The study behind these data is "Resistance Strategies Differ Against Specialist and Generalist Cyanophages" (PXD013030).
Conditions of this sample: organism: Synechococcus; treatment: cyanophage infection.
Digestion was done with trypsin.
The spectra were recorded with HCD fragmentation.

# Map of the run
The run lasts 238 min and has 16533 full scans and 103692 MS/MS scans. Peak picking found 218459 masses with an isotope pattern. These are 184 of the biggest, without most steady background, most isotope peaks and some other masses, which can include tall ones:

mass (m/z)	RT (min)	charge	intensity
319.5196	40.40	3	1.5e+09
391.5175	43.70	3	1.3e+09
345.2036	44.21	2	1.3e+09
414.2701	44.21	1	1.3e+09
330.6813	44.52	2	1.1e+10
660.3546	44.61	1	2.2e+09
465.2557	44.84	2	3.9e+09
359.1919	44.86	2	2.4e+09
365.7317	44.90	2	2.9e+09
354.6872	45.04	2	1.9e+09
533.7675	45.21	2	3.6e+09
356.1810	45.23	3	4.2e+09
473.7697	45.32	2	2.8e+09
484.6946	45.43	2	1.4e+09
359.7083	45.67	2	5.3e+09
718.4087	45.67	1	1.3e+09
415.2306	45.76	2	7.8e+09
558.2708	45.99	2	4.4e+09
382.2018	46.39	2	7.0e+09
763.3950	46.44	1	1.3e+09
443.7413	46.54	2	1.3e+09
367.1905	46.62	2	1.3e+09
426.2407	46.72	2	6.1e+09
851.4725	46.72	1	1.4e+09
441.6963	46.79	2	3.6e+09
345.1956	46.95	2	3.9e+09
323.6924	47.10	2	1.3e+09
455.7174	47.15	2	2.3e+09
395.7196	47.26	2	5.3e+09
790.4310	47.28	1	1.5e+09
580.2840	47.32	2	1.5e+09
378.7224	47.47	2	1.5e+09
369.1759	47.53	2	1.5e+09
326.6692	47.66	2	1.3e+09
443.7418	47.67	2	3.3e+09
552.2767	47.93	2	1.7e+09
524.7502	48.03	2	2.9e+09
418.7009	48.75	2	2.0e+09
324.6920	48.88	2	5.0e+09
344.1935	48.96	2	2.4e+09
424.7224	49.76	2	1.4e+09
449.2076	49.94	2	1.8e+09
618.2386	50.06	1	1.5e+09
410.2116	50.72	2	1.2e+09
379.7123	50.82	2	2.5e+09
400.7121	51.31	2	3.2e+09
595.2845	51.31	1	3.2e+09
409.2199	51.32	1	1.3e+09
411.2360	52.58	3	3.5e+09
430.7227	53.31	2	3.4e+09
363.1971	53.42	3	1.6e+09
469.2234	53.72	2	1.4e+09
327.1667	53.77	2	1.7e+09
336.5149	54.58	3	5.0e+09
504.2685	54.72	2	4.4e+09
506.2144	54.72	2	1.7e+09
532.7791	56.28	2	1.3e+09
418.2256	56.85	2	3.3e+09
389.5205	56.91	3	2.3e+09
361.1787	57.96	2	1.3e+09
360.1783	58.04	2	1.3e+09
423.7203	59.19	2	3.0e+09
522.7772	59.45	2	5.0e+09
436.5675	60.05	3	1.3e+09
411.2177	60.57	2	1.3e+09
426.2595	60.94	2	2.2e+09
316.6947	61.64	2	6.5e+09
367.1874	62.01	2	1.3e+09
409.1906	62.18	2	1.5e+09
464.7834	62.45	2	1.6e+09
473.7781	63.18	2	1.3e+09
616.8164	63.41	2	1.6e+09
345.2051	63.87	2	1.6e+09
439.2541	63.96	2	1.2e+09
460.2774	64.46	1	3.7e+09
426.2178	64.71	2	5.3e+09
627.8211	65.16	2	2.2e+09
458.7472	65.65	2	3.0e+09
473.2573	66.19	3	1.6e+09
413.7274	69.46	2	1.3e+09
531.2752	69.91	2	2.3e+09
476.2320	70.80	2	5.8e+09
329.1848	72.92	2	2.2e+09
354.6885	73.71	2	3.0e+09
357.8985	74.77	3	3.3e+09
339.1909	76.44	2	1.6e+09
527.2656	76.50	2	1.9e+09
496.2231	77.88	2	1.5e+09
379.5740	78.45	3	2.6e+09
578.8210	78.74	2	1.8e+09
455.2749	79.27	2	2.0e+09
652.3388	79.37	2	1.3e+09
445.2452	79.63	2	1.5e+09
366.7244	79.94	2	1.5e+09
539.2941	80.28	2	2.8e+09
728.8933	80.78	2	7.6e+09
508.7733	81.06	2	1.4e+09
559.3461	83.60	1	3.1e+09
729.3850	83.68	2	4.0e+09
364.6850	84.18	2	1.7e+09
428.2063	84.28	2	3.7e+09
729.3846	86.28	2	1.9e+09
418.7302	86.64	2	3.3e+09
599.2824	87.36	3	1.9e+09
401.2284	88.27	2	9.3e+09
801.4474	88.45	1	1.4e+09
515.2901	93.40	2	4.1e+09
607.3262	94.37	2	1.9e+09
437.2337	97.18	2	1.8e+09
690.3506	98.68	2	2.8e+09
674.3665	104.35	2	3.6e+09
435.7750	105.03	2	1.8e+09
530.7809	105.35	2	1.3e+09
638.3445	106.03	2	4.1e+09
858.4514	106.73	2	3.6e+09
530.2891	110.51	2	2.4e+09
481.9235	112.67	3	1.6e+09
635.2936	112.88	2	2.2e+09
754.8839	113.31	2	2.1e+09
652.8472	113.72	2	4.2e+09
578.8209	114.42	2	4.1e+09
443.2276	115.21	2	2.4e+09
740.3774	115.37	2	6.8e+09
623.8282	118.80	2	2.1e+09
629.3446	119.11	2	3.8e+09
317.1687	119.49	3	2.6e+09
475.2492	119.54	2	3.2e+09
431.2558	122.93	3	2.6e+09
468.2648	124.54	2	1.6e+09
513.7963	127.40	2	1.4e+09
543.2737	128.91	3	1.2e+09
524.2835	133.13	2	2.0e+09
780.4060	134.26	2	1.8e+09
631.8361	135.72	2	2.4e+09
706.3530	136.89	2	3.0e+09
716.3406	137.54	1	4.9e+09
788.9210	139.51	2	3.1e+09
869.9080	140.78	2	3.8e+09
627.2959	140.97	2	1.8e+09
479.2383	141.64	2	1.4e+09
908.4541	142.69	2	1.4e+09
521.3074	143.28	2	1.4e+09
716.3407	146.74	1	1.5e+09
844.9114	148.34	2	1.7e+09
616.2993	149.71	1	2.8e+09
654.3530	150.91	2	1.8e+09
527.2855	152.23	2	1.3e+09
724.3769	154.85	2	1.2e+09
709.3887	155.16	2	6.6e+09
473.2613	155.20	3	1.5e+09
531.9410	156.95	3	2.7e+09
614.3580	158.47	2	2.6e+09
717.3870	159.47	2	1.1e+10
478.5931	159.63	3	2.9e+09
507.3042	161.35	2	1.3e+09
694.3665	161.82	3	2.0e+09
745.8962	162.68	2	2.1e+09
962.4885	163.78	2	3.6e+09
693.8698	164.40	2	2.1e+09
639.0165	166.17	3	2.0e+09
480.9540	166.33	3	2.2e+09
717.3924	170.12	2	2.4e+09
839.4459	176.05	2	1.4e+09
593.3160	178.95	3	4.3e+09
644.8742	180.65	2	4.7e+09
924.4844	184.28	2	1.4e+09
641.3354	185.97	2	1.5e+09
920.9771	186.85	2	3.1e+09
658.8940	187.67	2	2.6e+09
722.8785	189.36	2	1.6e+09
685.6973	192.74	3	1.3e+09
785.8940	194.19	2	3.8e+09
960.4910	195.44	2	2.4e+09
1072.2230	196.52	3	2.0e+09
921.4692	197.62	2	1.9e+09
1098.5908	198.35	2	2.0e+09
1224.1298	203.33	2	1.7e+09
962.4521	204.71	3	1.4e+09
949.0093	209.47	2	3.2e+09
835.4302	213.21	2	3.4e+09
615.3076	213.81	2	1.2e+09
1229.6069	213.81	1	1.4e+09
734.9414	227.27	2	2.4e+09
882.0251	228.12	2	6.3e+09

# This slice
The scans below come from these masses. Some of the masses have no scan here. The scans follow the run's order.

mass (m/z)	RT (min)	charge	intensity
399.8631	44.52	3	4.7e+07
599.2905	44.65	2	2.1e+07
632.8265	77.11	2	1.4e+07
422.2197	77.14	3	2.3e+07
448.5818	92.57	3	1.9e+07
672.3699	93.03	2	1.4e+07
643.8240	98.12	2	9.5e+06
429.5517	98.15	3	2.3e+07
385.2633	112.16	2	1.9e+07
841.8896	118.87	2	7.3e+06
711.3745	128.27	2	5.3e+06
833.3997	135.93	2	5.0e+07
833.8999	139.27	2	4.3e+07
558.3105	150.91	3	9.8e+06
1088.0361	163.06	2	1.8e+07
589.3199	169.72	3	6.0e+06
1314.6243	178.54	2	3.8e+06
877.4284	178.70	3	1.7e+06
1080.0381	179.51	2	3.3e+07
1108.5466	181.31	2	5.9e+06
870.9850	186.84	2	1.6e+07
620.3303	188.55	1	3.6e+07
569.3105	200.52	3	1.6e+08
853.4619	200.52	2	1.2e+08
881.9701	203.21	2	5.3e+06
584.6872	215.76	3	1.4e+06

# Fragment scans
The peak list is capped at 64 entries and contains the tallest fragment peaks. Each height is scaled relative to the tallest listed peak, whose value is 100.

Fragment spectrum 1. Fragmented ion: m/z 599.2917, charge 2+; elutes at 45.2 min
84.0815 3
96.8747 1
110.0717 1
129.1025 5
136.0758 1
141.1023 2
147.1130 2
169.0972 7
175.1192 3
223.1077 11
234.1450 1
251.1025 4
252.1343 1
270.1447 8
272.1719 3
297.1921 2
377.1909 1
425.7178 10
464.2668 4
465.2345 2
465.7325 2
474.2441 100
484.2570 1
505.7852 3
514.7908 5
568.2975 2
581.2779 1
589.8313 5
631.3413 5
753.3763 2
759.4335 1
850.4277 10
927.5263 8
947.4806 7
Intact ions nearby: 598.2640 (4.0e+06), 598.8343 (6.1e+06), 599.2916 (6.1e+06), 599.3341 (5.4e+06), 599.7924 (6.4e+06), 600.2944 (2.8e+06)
Proposed peptide: SYPPGQHGQAR
Assignment confidence: confident
Fragment matches: y9++ at 474.2441 | a2 at 223.1077 | y8 at 850.4277 | y8++ at 425.7178 | y9 at 947.4806 | b2 at 251.1025 | y1 at 175.1192 | y9-NH3++ at 465.7325 | y5 at 568.2975 | y7 at 753.3763 | imm. H at 110.0717 | y7++ at 377.1909 | PPG internal at 252.1343 | imm. Y at 136.0758

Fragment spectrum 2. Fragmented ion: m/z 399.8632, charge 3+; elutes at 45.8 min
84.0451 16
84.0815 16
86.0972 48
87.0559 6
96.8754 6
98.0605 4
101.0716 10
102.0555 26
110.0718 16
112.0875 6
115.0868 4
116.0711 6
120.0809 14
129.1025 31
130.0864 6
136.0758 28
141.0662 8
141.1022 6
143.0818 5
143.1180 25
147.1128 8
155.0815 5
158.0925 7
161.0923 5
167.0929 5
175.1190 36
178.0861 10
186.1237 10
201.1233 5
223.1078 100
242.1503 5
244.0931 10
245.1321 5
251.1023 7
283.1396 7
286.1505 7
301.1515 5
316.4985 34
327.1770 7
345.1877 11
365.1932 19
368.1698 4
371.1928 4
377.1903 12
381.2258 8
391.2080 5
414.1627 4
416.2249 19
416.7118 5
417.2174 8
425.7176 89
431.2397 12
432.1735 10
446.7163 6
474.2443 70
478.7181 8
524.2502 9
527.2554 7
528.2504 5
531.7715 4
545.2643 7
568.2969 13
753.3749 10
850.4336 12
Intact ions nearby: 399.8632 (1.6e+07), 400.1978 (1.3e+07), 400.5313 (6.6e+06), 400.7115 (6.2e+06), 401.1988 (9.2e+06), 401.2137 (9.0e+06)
Same neutral mass as scan 1, at another charge. The peaks in common include that scan's b2, y1, y5, y7, y7++, y8, y8++ and y9++.
Proposed peptide: SYPPGQHGQAR
Assignment confidence: confident
Fragment matches: a2 at 223.1078 | y8++ at 425.7176 | y9++ at 474.2443 | y1 at 175.1190 | y9+++ at 316.4985 | imm. Y at 136.0758 | imm. Q-NH3 at 84.0451 | imm. H at 110.0718 | y5 at 568.2969 | y8 at 850.4336 | y4 at 431.2397 | y7++ at 377.1903 | imm. Q at 101.0716 | y7 at 753.3749 | PGQ internal at 283.1396 | y1-NH3 at 158.0925 | b2 at 251.1023 | imm. R-NH3 at 112.0875 | PG internal at 155.0815

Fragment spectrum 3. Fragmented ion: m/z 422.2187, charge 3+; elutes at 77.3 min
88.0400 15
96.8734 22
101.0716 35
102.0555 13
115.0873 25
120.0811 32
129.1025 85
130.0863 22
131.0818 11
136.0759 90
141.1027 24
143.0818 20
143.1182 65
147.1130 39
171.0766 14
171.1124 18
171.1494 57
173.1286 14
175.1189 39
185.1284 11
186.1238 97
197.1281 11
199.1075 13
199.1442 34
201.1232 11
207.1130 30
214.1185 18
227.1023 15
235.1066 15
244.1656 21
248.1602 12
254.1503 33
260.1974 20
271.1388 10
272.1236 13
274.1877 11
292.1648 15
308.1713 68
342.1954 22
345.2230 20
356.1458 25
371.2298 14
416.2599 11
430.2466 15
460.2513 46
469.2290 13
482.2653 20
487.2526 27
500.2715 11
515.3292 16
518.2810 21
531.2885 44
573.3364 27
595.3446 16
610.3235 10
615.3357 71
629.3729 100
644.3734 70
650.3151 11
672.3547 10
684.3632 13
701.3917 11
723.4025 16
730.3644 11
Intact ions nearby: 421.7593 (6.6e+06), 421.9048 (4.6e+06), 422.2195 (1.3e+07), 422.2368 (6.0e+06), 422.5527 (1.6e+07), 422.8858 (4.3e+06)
Proposed peptide: YKSGVDPEELK
Assignment confidence: confident
Fragment matches: imm. Y at 136.0759 | y1-H2O at 129.1025 | y5 at 615.3357 | y5++ at 308.1713 | y1 at 147.1130 | PEE internal at 356.1458 | y1-NH3 at 130.0863 | y4 at 518.2810 | y2 at 260.1974 | imm. D at 88.0400 | b2 at 292.1648 | y3-H2O at 371.2298 | imm. E at 102.0555 | PEEL internal at 469.2290 | GVD internal at 272.1236 | b6 at 650.3151 | y6 at 730.3644 | y4-H2O at 500.2715

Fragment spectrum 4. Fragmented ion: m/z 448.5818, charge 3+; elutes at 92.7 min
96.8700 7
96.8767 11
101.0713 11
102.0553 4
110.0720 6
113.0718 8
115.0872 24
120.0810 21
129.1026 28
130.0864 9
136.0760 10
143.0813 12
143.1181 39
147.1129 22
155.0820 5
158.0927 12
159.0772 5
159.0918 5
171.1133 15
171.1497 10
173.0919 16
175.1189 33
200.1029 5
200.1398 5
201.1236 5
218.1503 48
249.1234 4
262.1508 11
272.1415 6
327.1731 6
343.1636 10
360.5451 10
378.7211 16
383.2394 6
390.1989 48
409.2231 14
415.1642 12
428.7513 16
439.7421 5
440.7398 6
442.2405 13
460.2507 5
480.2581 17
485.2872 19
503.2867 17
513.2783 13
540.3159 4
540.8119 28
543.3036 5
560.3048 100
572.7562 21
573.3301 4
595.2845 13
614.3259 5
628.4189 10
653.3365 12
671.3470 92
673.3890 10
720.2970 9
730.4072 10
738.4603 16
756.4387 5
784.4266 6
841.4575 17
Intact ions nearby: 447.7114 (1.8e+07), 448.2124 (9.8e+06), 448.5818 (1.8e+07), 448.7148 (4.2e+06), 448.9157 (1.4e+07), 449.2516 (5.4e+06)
Proposed peptide: AVRN[Deamidated]ATGLGLGDAK
Assignment confidence: confident
Fragment matches: y6 at 560.3048 | b7 at 671.3470 | y4 at 390.1989 | y2 at 218.1503 | a2 at 143.1181 | y1-H2O at 129.1026 | y1 at 147.1129 | a5 at 485.2872 | y5 at 503.2867 | b9 at 841.4575 | AT internal at 173.0919 | b2 at 171.1133 | b5 at 513.2783 | b4 at 442.2405 | b7-H2O at 653.3365 | y8 at 730.4072 | GLGD internal at 343.1636 | y7 at 673.3890 | y1-NH3 at 130.0864 | y6-NH3++ at 272.1415 | b8 at 784.4266 | b7-H2O++ at 327.1731 | b6 at 614.3259 | AT-H2O internal at 155.0820 | TG internal at 159.0772 | y2-NH3 at 201.1236 | y2-H2O at 200.1398 | a8 at 756.4387

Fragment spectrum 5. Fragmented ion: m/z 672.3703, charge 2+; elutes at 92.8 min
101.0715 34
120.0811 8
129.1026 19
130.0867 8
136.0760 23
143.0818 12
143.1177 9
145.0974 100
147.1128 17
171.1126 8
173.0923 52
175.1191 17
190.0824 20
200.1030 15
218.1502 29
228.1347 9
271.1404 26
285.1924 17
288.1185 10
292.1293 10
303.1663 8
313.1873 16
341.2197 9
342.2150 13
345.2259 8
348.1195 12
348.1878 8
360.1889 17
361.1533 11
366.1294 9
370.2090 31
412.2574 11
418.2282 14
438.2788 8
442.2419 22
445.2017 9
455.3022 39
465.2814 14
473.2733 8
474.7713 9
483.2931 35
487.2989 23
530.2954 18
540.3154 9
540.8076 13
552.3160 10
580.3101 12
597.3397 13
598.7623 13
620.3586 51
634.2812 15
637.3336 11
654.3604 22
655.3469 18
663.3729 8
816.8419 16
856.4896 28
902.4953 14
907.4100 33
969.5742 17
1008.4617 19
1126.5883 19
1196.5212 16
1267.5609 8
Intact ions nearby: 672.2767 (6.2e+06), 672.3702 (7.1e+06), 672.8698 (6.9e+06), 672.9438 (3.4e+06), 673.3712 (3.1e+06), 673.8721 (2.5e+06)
Same neutral mass as scan 4, in a different charge state and at about the same time. The peaks in common include scan 4's b2, b4, y1 and y2.
Proposed peptide: AVRN[Deamidated]ATGLGLGDAK
Assignment confidence: possible
Fragment matches: y2 at 218.1502 | b4 at 442.2419 | y1-H2O at 129.1026 | b12 at 1126.5883 | y1 at 147.1128 | y10 at 902.4953 | a2 at 143.1177 | y1-NH3 at 130.0867 | b2 at 171.1126

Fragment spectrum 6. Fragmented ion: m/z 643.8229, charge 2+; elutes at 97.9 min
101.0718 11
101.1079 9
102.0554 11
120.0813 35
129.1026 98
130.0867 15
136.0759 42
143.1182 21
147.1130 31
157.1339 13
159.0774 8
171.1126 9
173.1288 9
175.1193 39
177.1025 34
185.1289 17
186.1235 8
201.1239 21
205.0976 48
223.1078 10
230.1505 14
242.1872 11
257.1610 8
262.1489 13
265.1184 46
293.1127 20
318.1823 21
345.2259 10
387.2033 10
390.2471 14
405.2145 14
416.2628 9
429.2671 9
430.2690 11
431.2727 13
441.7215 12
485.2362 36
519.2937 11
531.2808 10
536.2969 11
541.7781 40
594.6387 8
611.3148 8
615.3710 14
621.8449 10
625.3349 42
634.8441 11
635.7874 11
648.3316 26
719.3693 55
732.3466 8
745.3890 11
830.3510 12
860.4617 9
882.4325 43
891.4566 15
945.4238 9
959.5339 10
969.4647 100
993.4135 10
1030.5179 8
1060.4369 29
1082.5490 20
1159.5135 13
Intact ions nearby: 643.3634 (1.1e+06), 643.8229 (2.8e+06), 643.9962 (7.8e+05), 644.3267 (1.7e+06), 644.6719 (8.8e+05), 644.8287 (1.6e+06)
Proposed peptide: GFISYAEESRK
Assignment confidence: confident
Fragment matches: y8 at 969.4647 | y1-H2O at 129.1026 | y6 at 719.3693 | b2 at 205.0976 | y7 at 882.4325 | imm. Y at 136.0759 | y9++ at 541.7781 | y8++ at 485.2362 | imm. F at 120.0813 | a2 at 177.1025 | y1 at 147.1130 | y5 at 648.3316 | IS internal at 201.1239 | b3 at 318.1823 | y9 at 1082.5490 | y1-NH3 at 130.0867 | b4 at 405.2145 | y3 at 390.2471 | y7++ at 441.7215 | imm. E at 102.0554 | y4 at 519.2937 | b4-H2O at 387.2033 | imm. K at 101.1079 | IS-CO internal at 173.1288

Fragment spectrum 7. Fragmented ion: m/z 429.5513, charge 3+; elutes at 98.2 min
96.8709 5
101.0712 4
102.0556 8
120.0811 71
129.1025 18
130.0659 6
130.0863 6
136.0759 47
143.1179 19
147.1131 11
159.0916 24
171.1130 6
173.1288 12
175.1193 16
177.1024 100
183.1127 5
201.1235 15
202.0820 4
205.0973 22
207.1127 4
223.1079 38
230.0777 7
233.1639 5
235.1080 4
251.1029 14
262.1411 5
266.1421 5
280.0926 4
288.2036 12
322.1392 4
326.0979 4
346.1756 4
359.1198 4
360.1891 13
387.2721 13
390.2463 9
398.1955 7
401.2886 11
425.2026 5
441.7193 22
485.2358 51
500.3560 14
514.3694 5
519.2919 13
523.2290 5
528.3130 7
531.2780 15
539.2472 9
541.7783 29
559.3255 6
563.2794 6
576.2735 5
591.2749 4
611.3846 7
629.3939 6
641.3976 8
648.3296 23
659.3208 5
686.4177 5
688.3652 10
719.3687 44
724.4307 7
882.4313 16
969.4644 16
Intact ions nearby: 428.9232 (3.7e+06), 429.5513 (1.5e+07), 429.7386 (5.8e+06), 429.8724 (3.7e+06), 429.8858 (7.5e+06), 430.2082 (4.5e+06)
Same neutral mass as scan 6, in a different charge state and at about the same time. Shared peaks include that scan's y4, y5, y6, y7, y7++, y8, y8++ and y9++.
Proposed peptide: GFISYAEESRK
Assignment confidence: confident
Fragment matches: a2 at 177.1024 | imm. F at 120.0811 | y8++ at 485.2358 | imm. Y at 136.0759 | y6 at 719.3687 | SY-CO internal at 223.1079 | y9++ at 541.7783 | y5 at 648.3296 | y7++ at 441.7193 | b2 at 205.0973 | y1-H2O at 129.1025 | y7 at 882.4313 | y8 at 969.4644 | IS internal at 201.1235 | SY internal at 251.1029 | y4 at 519.2919 | y6++ at 360.1891 | IS-CO internal at 173.1288 | y1 at 147.1131 | y3 at 390.2463 | imm. E at 102.0556 | y1-NH3 at 130.0863 | IS-H2O internal at 183.1127 | YA-CO internal at 207.1127 | YA internal at 235.1080 | SYA internal at 322.1392

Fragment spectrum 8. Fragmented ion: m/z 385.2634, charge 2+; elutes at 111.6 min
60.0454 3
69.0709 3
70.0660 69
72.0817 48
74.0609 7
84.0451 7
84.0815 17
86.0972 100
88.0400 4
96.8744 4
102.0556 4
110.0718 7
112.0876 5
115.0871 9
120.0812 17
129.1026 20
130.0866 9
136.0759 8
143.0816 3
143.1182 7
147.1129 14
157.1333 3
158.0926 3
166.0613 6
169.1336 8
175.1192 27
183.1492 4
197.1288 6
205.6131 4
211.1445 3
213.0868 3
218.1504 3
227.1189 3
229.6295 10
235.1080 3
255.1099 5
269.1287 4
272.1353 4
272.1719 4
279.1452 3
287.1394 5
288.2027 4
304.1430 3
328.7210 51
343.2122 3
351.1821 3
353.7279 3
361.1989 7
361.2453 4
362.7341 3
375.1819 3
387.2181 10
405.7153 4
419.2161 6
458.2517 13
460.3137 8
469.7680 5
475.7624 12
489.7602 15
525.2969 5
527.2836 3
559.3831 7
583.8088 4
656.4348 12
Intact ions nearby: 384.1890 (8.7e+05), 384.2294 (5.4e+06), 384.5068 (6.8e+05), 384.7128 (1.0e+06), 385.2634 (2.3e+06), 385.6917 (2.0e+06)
Proposed peptide: IPVVTLK
Assignment confidence: probable
Fragment matches: imm. L/I at 86.0972 | imm. P at 70.0660 | y6++ at 328.7210 | imm. V at 72.0817 | y1-H2O at 129.1026 | imm. K-NH3 at 84.0815 | y1 at 147.1129 | y6 at 656.4348 | y1-NH3 at 130.0866 | y4 at 460.3137 | PV-CO internal at 169.1336 | imm. T at 74.0609 | y5 at 559.3831 | PV internal at 197.1288 | a2 at 183.1492 | y3 at 361.2453 | b2 at 211.1445

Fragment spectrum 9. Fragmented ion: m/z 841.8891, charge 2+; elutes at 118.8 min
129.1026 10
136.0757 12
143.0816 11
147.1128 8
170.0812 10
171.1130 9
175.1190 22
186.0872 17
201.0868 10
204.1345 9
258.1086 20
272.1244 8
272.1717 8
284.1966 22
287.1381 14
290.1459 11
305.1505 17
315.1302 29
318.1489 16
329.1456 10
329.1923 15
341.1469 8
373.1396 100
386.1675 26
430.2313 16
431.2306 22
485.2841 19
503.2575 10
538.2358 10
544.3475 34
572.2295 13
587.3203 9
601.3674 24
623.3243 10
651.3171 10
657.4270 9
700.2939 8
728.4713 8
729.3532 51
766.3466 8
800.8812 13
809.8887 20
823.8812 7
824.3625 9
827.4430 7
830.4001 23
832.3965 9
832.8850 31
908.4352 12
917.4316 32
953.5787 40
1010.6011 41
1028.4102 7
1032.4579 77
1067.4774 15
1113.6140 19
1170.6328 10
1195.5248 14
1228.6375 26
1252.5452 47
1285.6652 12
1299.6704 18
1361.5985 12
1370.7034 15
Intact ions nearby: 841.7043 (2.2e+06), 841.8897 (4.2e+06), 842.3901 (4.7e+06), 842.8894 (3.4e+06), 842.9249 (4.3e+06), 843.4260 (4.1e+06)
Proposed peptide: IGLM[Oxidation]GYN[Deamidated]STPENVDR
Assignment confidence: confident
Fragment matches: y9 at 1032.4579 | y6 at 729.3532 | y11 at 1252.5452 | y8 at 917.4316 | prec-H2O++ at 832.8850 | y7 at 830.4001 | y1 at 175.1190 | b3 at 284.1966 | b4 at 431.2306 | prec-CH4SO++ at 809.8887 | GLM[Oxidation] internal at 318.1489 | y10 at 1195.5248 | imm. Y at 136.0757 | y2 at 290.1459 | y4 at 503.2575 | b6 at 651.3171 | a6 at 623.3243 | NVD internal at 329.1456 | b2 at 171.1130 | b6-CH4SO at 587.3203 | y12++ at 700.2939 | b7 at 766.3466 | PEN internal at 341.1469

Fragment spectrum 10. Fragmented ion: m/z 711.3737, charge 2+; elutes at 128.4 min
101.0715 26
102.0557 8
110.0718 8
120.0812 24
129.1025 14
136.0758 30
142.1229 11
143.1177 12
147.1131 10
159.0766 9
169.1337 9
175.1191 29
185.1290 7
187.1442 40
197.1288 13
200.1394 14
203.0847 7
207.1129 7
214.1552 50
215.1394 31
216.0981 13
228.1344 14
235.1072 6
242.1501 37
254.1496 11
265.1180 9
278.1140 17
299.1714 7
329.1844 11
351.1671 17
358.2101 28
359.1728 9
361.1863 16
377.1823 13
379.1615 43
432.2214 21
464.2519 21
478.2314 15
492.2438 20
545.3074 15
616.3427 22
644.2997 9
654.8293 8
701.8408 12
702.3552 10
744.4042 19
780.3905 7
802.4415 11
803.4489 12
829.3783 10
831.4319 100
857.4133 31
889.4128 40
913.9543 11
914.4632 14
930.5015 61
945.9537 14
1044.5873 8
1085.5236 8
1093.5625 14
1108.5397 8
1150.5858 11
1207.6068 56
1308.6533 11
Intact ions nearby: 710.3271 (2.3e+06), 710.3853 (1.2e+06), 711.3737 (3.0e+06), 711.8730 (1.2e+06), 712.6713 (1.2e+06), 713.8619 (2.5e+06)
Proposed peptide: ITGGYVSQALAGER
Assignment confidence: confident
Fragment matches: y8 at 831.4319 | y9 at 930.5015 | y12 at 1207.6068 | TGGY internal at 379.1615 | a2 at 187.1442 | LAG internal at 242.1501 | b2 at 215.1394 | imm. Y at 136.0758 | y1 at 175.1191 | imm. Q at 101.0715 | y6 at 616.3427 | y4 at 432.2214 | a5 at 464.2519 | b5 at 492.2438 | y7 at 744.4042 | GGY internal at 278.1140 | y3 at 361.1863 | YVSQ internal at 478.2314 | y5 at 545.3074 | y10 at 1093.5625 | GGYV internal at 377.1823 | b2-H2O at 197.1288 | SQ internal at 216.0981 | b4 at 329.1844 | b3-H2O at 254.1496 | y11 at 1150.5858 | y13 at 1308.6533 | TG internal at 159.0766 | y13++ at 654.8293 | imm. E at 102.0557 | AL internal at 185.1290

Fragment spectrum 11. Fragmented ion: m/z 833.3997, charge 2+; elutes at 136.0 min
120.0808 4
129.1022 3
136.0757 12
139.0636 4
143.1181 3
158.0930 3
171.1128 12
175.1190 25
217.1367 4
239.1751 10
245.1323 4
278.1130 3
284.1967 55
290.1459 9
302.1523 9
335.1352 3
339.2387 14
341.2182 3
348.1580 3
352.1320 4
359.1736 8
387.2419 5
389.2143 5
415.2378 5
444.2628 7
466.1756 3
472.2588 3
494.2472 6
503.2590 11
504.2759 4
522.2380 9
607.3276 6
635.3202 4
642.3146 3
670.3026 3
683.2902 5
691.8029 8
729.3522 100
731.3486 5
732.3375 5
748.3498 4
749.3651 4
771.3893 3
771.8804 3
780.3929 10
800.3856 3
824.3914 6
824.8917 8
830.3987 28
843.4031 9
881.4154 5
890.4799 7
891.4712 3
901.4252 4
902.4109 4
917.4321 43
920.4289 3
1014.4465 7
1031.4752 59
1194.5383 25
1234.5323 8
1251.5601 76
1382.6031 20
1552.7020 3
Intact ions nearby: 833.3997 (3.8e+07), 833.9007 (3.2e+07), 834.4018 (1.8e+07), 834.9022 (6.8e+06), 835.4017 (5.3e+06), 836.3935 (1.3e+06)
Compared with scan 9, the neutral mass is about 16.98 Da lighter. Shared peaks include scan 9's b2, b3, y1, y2, y4, y6, y7 and y8. Shifted by that mass, divided by the ion's charge: scan 9's b7 to 749.3651, y12++ to 691.8029.
Proposed peptide: IGLMGYNSTPENVDR
Assignment confidence: confident
Fragment matches: y6 at 729.3522 | y11 at 1251.5601 | y9 at 1031.4752 | b3 at 284.1967 | y8 at 917.4321 | y7 at 830.3987 | y1 at 175.1190 | y10 at 1194.5383 | y12 at 1382.6031 | b2 at 171.1128 | imm. Y at 136.0757 | y4 at 503.2590 | y2 at 290.1459 | GLM internal at 302.1523 | y12++ at 691.8029 | y11-NH3 at 1234.5323 | prec-NH3++ at 824.8917 | GLMG internal at 359.1736 | a5 at 444.2628 | y9-NH3 at 1014.4465 | prec-H2O++ at 824.3914 | a6 at 607.3276 | b7-H2O at 731.3486 | b7-NH3 at 732.3375 | y12-NH3++ at 683.2902 | a4 at 387.2419 | b4 at 415.2378 | y3 at 389.2143 | b6 at 635.3202 | LM-CO internal at 217.1367 | y13++ at 748.3498 | b7 at 749.3651 | LM internal at 245.1323 | MGY internal at 352.1320 | GYN internal at 335.1352 | a2 at 143.1181 | b5 at 472.2588 | y1-NH3 at 158.0930 | MGYN internal at 466.1756 | y14 at 1552.7020 | YN internal at 278.1130

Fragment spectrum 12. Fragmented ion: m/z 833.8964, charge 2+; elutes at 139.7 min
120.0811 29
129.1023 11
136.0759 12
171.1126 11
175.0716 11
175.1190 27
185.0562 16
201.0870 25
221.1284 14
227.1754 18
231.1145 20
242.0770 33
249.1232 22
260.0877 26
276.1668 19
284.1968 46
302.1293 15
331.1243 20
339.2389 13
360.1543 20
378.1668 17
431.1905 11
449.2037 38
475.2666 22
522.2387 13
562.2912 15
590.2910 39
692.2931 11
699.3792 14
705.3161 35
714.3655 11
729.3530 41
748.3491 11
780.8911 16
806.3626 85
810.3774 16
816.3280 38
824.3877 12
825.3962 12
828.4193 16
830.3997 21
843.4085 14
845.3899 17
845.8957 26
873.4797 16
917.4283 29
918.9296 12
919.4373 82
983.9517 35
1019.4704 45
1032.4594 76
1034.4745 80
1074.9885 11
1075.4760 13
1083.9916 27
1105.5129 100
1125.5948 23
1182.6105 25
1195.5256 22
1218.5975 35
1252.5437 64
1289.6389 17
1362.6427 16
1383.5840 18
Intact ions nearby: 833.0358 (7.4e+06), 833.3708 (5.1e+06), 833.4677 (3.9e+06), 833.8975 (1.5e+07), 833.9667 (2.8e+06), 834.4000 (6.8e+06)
Relative to scan 11, the neutral mass is about 0.99 Da heavier. Shared peaks include that scan's b2, b3, y1, y6, y7 and y8. Shifted by that mass, divided by the ion's charge: that scan's y9 to 1032.4594, y10 to 1195.5256, y11 to 1252.5437, y12 to 1383.5840, y12++ to 692.2931.
Proposed peptide: IGLMGYN[Deamidated]STPENVDR
Assignment confidence: confident
Fragment matches: y9 at 1032.4594 | y11 at 1252.5437 | b3 at 284.1968 | y6 at 729.3530 | y8 at 917.4283 | y1 at 175.1190 | y10 at 1195.5256 | y7 at 830.3997 | y12 at 1383.5840 | imm. Y at 136.0759 | b2 at 171.1126 | y12++ at 692.2931

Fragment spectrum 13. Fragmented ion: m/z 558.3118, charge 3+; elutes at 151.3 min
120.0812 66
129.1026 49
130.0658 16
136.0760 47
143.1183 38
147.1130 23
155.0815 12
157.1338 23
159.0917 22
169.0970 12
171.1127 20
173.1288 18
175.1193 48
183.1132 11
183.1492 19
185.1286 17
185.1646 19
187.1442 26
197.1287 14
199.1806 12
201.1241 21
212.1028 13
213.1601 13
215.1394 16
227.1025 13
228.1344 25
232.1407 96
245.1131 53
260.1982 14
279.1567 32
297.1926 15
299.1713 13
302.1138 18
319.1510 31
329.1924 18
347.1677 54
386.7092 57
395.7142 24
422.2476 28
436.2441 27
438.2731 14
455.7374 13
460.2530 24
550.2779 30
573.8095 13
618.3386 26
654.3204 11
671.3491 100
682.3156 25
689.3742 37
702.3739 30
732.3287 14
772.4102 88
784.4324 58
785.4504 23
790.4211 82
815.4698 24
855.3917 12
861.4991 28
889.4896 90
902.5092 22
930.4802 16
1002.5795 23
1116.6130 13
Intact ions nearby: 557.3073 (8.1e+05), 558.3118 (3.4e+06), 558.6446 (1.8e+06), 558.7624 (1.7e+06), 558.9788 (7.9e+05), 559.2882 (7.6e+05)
Proposed peptide: RGVFTGATVLNPLN[Deamidated]GR
Assignment confidence: confident
Fragment matches: y6 at 671.3491 | y2 at 232.1407 | b9 at 889.4896 | b8-H2O at 772.4102 | b8 at 790.4211 | imm. F at 120.0812 | y7 at 784.4324 | b8-H2O++ at 386.7092 | y3 at 347.1677 | y1 at 175.1193 | b7 at 689.3742 | y5++ at 279.1567 | a9 at 861.4991 | b9-H2O++ at 436.2441 | b6 at 618.3386 | LN internal at 228.1344 | y4 at 460.2530 | b8++ at 395.7142 | b10 at 1002.5795 | TV internal at 201.1241 | VL-CO internal at 185.1646 | TV-CO internal at 173.1288 | LNPL internal at 438.2731 | b11 at 1116.6130 | VL internal at 213.1601 | NP internal at 212.1028 | y6-NH3 at 654.3204 | TV-H2O internal at 183.1132

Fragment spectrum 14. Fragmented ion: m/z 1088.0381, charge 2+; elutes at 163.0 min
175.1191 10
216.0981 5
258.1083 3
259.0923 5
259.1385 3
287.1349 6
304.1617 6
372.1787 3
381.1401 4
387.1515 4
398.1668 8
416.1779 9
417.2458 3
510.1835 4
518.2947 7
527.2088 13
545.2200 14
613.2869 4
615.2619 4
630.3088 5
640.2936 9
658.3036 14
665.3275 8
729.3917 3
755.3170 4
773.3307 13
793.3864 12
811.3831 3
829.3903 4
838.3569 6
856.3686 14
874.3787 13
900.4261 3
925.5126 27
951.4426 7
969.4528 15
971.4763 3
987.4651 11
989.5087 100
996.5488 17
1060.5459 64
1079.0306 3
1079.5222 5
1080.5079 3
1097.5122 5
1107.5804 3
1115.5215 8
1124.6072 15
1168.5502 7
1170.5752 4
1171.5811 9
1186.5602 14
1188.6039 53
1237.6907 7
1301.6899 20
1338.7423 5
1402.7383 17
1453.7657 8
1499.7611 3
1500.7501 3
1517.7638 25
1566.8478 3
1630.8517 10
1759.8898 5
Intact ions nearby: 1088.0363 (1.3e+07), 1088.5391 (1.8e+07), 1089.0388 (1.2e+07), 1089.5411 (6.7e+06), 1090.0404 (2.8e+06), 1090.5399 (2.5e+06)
Proposed peptide: SAGAEELDTLQAPVQM[Oxidation]TLER
Assignment confidence: confident
Fragment matches: y8 at 989.5087 | y9 at 1060.5459 | y10 at 1188.6039 | y8-CH4SO at 925.5126 | y13 at 1517.7638 | y11 at 1301.6899 | y12 at 1402.7383 | y9-CH4SO at 996.5488 | b10-H2O at 969.4528 | y10-CH4SO at 1124.6072 | b9-H2O at 856.3686 | b12 at 1186.5602 | b7 at 658.3036 | b6 at 545.2200 | b8 at 773.3307 | b9 at 874.3787 | b6-H2O at 527.2088 | y6 at 793.3864 | b10 at 987.4651 | y14 at 1630.8517 | y1 at 175.1191 | y10-NH3 at 1171.5811 | b5 at 416.1779 | b7-H2O at 640.2936 | b5-H2O at 398.1668 | b11 at 1115.5215 | y5 at 665.3275 | y13-CH4SO at 1453.7657 | b12-H2O at 1168.5502 | y4 at 518.2947 | y11-CH4SO at 1237.6907 | b4 at 287.1349 | y2 at 304.1617 | b3 at 216.0981 | b11-H2O at 1097.5122 | y12-CH4SO at 1338.7423 | a7 at 630.3088 | EE internal at 259.0923 | y15 at 1759.8898 | prec-NH3++ at 1079.5222 | GAEE internal at 387.1515 | b8-H2O at 755.3170 | y3 at 417.2458 | y17-H2O++ at 971.4763 | GAE internal at 258.1083 | y13-NH3 at 1500.7501 | EEL internal at 372.1787 | y6-CH4SO at 729.3917 | y14-CH4SO at 1566.8478 | y13-H2O at 1499.7611 | a4 at 259.1385 | prec-H2O++ at 1079.0306

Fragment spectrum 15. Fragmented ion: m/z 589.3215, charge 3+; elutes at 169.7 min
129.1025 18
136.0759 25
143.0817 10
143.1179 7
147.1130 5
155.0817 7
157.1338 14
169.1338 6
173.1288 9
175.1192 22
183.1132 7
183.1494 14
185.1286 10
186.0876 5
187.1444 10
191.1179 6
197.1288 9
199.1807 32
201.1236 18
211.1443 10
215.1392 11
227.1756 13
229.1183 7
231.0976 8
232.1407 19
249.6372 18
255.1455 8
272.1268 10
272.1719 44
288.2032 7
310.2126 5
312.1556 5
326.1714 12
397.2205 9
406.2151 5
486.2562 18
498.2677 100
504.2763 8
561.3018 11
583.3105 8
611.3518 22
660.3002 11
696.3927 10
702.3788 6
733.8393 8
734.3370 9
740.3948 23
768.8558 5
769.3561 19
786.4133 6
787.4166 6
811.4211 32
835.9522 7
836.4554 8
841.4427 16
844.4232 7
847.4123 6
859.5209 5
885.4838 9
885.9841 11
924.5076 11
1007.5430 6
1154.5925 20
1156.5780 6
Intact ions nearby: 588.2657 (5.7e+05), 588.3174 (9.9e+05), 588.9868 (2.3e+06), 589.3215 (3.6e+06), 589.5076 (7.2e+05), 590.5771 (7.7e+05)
Proposed peptide: KEDLPIDLTEIPEPR as its M+1 isotope
Assignment confidence: confident
Fragment matches: y4 at 498.2677 | y2 at 272.1719 | b7 at 811.4211 | y6 at 740.3948 | y1 at 175.1192 | y5 at 611.3518 | b10 at 1154.5925 | DL-CO internal at 201.1236 | b4 at 486.2562 | y4++ at 249.6372 | y7 at 841.4427 | LP-CO internal at 183.1494 | DLP internal at 326.1714 | LT internal at 215.1392 | b8 at 924.5076 | LP internal at 211.1443 | b6 at 696.3927 | LT-CO internal at 187.1444 | LT-H2O internal at 197.1288 | y2-NH3 at 255.1455 | b9-H2O++ at 504.2763 | TE internal at 231.0976 | b5 at 583.3105 | DL internal at 229.1183 | b9-H2O at 1007.5430 | b7++ at 406.2151

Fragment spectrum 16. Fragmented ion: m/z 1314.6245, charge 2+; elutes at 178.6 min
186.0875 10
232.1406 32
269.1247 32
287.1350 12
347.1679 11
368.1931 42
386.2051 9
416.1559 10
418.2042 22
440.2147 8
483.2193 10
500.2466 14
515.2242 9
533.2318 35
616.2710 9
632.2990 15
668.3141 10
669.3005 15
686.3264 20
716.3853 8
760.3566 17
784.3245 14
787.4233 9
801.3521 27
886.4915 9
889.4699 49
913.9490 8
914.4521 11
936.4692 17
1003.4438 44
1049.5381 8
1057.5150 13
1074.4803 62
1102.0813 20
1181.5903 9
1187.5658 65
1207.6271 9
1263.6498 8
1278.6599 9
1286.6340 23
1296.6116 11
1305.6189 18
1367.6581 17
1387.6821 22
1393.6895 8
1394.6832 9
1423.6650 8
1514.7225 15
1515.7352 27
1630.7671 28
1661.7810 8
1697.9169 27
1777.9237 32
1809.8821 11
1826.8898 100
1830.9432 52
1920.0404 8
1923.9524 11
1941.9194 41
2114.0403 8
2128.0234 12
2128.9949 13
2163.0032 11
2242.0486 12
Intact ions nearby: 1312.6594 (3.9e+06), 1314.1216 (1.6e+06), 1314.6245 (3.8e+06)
Proposed peptide: NATVNWDPVDQTVLANEQVDADGR as its M+1 isotope
Assignment confidence: confident
Fragment matches: y17 at 1826.8898 | y11 at 1187.5658 | y10 at 1074.4803 | y9 at 1003.4438 | b4-H2O at 368.1931 | y18 at 1941.9194 | y5 at 533.2318 | y2 at 232.1406 | b3-H2O at 269.1247 | y15 at 1630.7671 | y14 at 1515.7352 | b7 at 801.3521 | y12 at 1286.6340 | y4 at 418.2042 | y13 at 1387.6821 | b6 at 686.3264 | prec-NH3++ at 1305.6189 | y7 at 760.3566 | b6-NH3 at 669.3005 | y6 at 632.2990 | b5 at 500.2466 | b7-NH3 at 784.3245 | y20 at 2242.0486 | b3 at 287.1350 | y3 at 347.1679 | y17++ iso1 at 914.4521 | NWD internal at 416.1559 | b6-H2O at 668.3141 | b5-NH3 at 483.2193 | b2 at 186.0875 | y5-H2O at 515.2242 | b4 at 386.2051 | y17++ at 913.9490 | PVDQ internal at 440.2147

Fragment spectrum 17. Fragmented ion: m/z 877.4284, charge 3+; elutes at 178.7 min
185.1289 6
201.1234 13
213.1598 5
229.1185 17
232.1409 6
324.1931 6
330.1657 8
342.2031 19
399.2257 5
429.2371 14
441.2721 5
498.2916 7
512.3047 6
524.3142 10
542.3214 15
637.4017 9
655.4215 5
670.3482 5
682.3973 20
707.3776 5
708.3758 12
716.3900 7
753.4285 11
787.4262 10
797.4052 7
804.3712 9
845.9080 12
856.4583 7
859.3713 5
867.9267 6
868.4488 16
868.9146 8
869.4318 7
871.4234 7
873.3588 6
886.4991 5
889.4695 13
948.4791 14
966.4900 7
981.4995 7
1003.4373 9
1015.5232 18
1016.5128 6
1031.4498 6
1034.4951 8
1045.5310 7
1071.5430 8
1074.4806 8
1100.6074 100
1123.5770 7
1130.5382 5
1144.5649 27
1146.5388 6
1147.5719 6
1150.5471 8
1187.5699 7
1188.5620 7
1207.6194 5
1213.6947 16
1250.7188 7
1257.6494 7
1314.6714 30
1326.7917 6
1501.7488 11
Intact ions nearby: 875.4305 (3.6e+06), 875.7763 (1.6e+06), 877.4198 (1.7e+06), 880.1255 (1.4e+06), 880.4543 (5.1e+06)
Proposed peptide: NATVNWDPVDQTVLANEQVDADGR as its M+3 isotope
Assignment confidence: possible
Not ruled out: ITVQSAADDEVPAWIYYPHPETK (unlikely)
More than one peptide fits the precursor and some of the fragments.
Fragment matches for the leading candidate: y9 at 1003.4373 | y10 at 1074.4806 | y11 at 1187.5699 | y2 at 232.1409

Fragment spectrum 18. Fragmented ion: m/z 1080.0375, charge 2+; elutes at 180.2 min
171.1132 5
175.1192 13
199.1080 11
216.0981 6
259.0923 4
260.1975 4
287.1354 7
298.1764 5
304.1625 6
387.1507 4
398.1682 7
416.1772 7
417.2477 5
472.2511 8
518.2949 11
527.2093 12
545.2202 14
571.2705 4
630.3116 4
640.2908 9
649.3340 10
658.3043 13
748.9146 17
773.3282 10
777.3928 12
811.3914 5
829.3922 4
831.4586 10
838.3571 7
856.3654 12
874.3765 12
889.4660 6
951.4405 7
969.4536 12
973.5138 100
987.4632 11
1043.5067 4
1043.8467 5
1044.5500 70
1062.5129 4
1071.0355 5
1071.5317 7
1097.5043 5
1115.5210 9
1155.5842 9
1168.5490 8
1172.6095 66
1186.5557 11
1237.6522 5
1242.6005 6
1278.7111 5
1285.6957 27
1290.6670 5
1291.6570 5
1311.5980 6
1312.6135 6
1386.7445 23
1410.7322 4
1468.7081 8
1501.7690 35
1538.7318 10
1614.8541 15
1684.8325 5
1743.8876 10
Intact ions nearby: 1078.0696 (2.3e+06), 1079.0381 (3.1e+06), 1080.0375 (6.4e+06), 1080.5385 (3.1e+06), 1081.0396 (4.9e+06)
Relative to scan 14, this peptide measures about 16.00 Da lighter. The peaks in common include that scan's b9, b10, b11, b12, y1, y2, y3 and y4. Moved by the same mass: that scan's y5 to 649.3340, y6 to 777.3928, y8 to 973.5138, y9 to 1044.5500, y10 to 1172.6095.
Proposed peptide: SAGAEELDTLQAPVQMTLER
Assignment confidence: confident
Fragment matches: y8 at 973.5138 | y9 at 1044.5500 | y10 at 1172.6095 | y13 at 1501.7690 | y11 at 1285.6957 | y12 at 1386.7445 | y14 at 1614.8541 | b6 at 545.2202 | y1 at 175.1192 | b7 at 658.3043 | b6-H2O at 527.2093 | b10-H2O at 969.4536 | b9-H2O at 856.3654 | y6 at 777.3928 | b9 at 874.3765 | y4 at 518.2949 | b12 at 1186.5557 | b10 at 987.4632 | b8 at 773.3282 | y5 at 649.3340 | y15 at 1743.8876 | y10-NH3 at 1155.5842 | b11 at 1115.5210 | b7-H2O at 640.2908 | b12-H2O at 1168.5490 | b5 at 416.1772 | b4 at 287.1354 | b5-H2O at 398.1682 | prec-NH3++ at 1071.5317 | y2 at 304.1625 | b3 at 216.0981 | b11-H2O at 1097.5043 | y3 at 417.2477 | prec-H2O++ at 1071.0355 | a7 at 630.3116 | EE internal at 259.0923 | GAEE internal at 387.1507

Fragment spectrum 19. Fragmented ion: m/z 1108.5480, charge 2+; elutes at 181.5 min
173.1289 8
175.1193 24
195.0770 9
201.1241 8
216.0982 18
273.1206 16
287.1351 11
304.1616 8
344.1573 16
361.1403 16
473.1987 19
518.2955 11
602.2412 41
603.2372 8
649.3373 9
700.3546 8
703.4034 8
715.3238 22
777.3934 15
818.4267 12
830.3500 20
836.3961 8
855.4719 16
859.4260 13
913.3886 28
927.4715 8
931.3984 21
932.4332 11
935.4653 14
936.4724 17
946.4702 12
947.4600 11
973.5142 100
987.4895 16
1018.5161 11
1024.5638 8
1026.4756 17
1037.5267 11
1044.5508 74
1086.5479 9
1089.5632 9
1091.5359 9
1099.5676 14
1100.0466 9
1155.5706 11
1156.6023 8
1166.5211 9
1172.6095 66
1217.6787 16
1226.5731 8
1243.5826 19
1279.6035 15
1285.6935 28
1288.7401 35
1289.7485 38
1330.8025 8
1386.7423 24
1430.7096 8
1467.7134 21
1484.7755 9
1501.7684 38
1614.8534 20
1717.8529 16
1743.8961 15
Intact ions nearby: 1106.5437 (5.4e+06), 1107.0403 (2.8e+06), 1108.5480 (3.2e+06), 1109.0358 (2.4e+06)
Relative to scan 18, this peptide measures about 57.02 Da heavier. The peaks in common include scan 18's y8, y9, y10, y11, y12, y13, y14 and y15. Shifted by that mass: that scan's b3 to 273.1206, b4 to 344.1573, b5 to 473.1987, b6 to 602.2412, b7 to 715.3238.
Proposed peptide: [Carbamidomethyl]-SAGAEELDTLQAPVQMTLER
Assignment confidence: likely
Fragment matches: y8 at 973.5142 | y9 at 1044.5508 | y10 at 1172.6095 | b6 at 602.2412 | y13 at 1501.7684 | b9-H2O at 913.3886 | y11 at 1285.6935 | y1 at 175.1193 | y12 at 1386.7423 | b7 at 715.3238 | b9 at 931.3984 | b8 at 830.3500 | y14 at 1614.8534 | b5 at 473.1987 | b12 at 1243.5826 | b2 at 216.0982 | b10-H2O at 1026.4756 | b3 at 273.1206 | b4 at 344.1573 | y15 at 1743.8961 | y6 at 777.3934 | y2-NH3 at 287.1351 | y4 at 518.2955 | y5 at 649.3373 | y2 at 304.1616

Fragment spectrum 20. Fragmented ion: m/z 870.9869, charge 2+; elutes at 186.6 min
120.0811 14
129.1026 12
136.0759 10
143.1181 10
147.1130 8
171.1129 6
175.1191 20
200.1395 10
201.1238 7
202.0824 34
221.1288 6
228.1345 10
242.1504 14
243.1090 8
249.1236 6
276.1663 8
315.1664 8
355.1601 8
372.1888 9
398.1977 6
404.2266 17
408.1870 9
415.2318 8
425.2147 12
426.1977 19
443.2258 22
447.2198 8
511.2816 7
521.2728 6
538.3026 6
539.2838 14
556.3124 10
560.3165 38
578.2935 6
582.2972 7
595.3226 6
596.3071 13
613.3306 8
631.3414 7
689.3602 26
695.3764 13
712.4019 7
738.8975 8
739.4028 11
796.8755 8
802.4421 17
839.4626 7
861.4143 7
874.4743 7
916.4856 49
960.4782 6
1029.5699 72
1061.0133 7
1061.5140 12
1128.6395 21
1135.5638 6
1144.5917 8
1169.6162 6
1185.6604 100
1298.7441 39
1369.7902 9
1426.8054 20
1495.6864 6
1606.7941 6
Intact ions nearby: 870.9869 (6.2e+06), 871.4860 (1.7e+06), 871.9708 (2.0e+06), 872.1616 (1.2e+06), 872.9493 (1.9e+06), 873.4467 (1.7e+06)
Proposed peptide: SNLGALGVLNLEGVQTR
Assignment confidence: confident
Fragment matches: y11 at 1185.6604 | y9 at 1029.5699 | y8 at 916.4856 | y12 at 1298.7441 | y5 at 560.3165 | b2 at 202.0824 | y6 at 689.3602 | b5 at 443.2258 | y10 at 1128.6395 | y14 at 1426.8054 | y1 at 175.1191 | b5-NH3 at 426.1977 | y7 at 802.4421 | y3 at 404.2266 | b6-NH3 at 539.2838 | LGA internal at 242.1504 | b7-NH3 at 596.3071 | b8-NH3 at 695.3764 | b5-H2O at 425.2147 | b6 at 556.3124 | NL-CO internal at 200.1395 | LG-CO internal at 143.1181 | NL internal at 228.1345 | b4 at 372.1888 | y13 at 1369.7902 | a5 at 415.2318 | y2 at 276.1663 | b3 at 315.1664 | b4-NH3 at 355.1601 | b7 at 613.3306 | b8 at 712.4019 | b6-H2O at 538.3026 | b7-H2O at 595.3226 | LG internal at 171.1129

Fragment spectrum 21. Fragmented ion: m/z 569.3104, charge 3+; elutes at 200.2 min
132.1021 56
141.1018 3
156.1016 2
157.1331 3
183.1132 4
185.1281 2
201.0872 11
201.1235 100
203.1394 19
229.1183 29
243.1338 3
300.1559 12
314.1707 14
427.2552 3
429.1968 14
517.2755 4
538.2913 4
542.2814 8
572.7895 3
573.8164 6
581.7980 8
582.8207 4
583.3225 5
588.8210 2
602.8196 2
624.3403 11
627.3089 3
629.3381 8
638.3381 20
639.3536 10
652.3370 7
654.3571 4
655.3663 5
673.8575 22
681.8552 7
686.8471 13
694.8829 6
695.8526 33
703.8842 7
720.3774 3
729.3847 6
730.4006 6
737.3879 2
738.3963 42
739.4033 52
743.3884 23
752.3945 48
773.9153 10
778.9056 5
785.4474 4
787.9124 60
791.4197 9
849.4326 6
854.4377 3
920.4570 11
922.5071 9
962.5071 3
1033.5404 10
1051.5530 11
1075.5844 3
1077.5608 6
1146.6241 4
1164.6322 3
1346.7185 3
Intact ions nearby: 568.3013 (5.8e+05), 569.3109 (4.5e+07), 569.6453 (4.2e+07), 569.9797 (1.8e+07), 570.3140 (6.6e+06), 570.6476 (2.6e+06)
Proposed peptide: DLAELIEHRPESLAL
Assignment confidence: confident
Fragment matches: a2 at 201.1235 | b14++ at 787.9124 | y1 at 132.1021 | y13++ at 739.4033 | b13++ at 752.3945 | b12++ at 695.8526 | b2 at 229.1183 | b13-H2O++ at 743.3884 | y2 at 203.1394 | b4 at 429.1968 | LAE internal at 314.1707 | b12-H2O++ at 686.8471 | b3 at 300.1559 | AE internal at 201.0872 | y9 at 1051.5530 | y9-H2O at 1033.5404 | y11++ at 639.3536 | y8 at 922.5071 | b5 at 542.2814 | y12++ at 703.8842 | b11++ at 652.3370 | y13-H2O++ at 730.4006 | b9 at 1077.5608 | y12-H2O++ at 694.8829 | y10-H2O++ at 573.8164 | y10++ iso1 at 583.3225 | b14-H2O++ at 778.9056 | b6 at 655.3663 | y10++ at 582.8207 | y10-H2O at 1146.6241 | y7 at 785.4474 | y9-H2O++ at 517.2755 | EL internal at 243.1338 | LAEL internal at 427.2552 | y10 at 1164.6322 | y2-H2O at 185.1281

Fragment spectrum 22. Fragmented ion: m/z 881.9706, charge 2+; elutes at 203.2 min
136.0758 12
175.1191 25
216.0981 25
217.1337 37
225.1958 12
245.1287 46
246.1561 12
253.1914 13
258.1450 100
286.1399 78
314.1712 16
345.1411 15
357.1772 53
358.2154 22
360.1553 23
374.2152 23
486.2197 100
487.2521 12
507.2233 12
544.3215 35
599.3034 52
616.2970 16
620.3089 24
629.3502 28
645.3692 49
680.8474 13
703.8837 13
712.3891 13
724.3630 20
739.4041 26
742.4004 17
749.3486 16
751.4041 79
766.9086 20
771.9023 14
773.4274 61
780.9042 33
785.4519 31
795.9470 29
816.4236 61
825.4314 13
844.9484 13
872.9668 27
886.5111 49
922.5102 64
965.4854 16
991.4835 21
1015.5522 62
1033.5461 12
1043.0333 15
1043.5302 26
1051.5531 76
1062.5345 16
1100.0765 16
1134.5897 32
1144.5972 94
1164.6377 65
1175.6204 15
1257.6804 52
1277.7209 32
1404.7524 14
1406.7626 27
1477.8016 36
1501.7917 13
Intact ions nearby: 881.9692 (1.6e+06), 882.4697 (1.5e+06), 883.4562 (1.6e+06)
Against scan 21, this peptide measures about 57.02 Da heavier. Recurring here: that scan's y7, y8, y9, y10, y12++ and y13++. Shifted by that mass: that scan's b2 to 286.1399, b3 to 357.1772, b4 to 486.2197, b5 to 599.3034, b6 to 712.3891.
Proposed peptide: [Carbamidomethyl]-DLAELIEHRPESLAL
Assignment confidence: probable
Fragment matches: a2 at 258.1450 | b4 at 486.2197 | b2 at 286.1399 | y9 at 1051.5531 | y10 at 1164.6377 | y8 at 922.5102 | b14++ at 816.4236 | b3 at 357.1772 | b5 at 599.3034 | y13 at 1477.8016 | b13++ at 780.9042 | y11 at 1277.7209 | b9 at 1134.5897 | y7 at 785.4519 | y14++ at 795.9470 | y6 at 629.3502 | prec-H2O++ at 872.9668 | y12 at 1406.7626 | y13++ at 739.4041 | b12++ at 724.3630 | LAE internal at 314.1712 | b13-H2O++ at 771.9023 | b6 at 712.3891 | b11++ at 680.8474 | y12++ at 703.8837 | y9-H2O at 1033.5461

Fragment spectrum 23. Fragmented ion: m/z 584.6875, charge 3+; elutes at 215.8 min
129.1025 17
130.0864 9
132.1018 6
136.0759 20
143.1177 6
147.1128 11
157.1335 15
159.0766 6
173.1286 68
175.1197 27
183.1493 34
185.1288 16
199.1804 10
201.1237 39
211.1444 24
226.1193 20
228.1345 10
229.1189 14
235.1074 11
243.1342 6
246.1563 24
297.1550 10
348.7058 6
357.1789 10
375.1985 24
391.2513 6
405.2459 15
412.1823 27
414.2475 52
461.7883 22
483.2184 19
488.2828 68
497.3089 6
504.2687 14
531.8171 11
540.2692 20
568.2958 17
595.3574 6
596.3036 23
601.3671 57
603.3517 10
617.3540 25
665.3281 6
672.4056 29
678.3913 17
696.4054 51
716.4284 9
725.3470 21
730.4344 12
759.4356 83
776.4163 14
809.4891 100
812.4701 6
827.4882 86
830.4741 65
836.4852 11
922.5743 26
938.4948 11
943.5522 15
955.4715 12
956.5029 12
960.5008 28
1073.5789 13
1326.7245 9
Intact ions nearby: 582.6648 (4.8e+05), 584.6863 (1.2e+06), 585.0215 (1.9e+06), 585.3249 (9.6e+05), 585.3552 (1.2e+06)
Proposed peptide: IRPLDTLLASALIEAR
Assignment confidence: confident
Fragment matches: b7 at 809.4891 | y7 at 759.4356 | y4 at 488.2828 | y8 at 830.4741 | y5 at 601.3671 | b6 at 696.4054 | LD-CO internal at 201.1237 | PL-CO internal at 183.1493 | y6 at 672.4056 | y1 at 175.1197 | b8 at 922.5743 | PL internal at 211.1444 | y2 at 246.1563 | y3 at 375.1985 | b8++ at 461.7883 | b6-H2O at 678.3913 | LA internal at 185.1288 | y9 at 943.5522 | LA-CO internal at 157.1335 | b7++ at 405.2459 | LD internal at 229.1189 | b10-H2O++ at 531.8171 | b5 at 595.3574 | b9++ at 497.3089 | b6++ at 348.7058 | AS internal at 159.0766 | IE internal at 243.1342 | y8-H2O at 812.4701

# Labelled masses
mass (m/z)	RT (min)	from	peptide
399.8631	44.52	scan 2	SYPPGQHGQAR
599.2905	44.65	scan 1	SYPPGQHGQAR
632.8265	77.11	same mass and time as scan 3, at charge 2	YKSGVDPEELK
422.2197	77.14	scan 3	YKSGVDPEELK
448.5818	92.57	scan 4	AVRN[Deamidated]ATGLGLGDAK
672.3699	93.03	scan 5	AVRN[Deamidated]ATGLGLGDAK (uncertain)
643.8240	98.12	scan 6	GFISYAEESRK
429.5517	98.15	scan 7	GFISYAEESRK
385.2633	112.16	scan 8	IPVVTLK
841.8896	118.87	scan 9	IGLM[Oxidation]GYN[Deamidated]STPENVDR
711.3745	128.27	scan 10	ITGGYVSQALAGER
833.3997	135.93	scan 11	IGLMGYNSTPENVDR
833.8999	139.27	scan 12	IGLMGYN[Deamidated]STPENVDR
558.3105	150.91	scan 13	RGVFTGATVLNPLN[Deamidated]GR
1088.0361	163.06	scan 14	SAGAEELDTLQAPVQM[Oxidation]TLER
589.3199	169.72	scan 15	KEDLPIDLTEIPEPR as its M+1 isotope
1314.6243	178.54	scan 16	NATVNWDPVDQTVLANEQVDADGR as its M+1 isotope
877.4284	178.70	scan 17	NATVNWDPVDQTVLANEQVDADGR as its M+3 isotope (uncertain)
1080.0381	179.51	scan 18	SAGAEELDTLQAPVQMTLER
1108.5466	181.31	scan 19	[Carbamidomethyl]-SAGAEELDTLQAPVQMTLER (uncertain)
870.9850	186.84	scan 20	SNLGALGVLNLEGVQTR
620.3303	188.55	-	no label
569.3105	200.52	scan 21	DLAELIEHRPESLAL
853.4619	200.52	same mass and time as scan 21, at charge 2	DLAELIEHRPESLAL
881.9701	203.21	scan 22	[Carbamidomethyl]-DLAELIEHRPESLAL
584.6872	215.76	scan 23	IRPLDTLLASALIEAR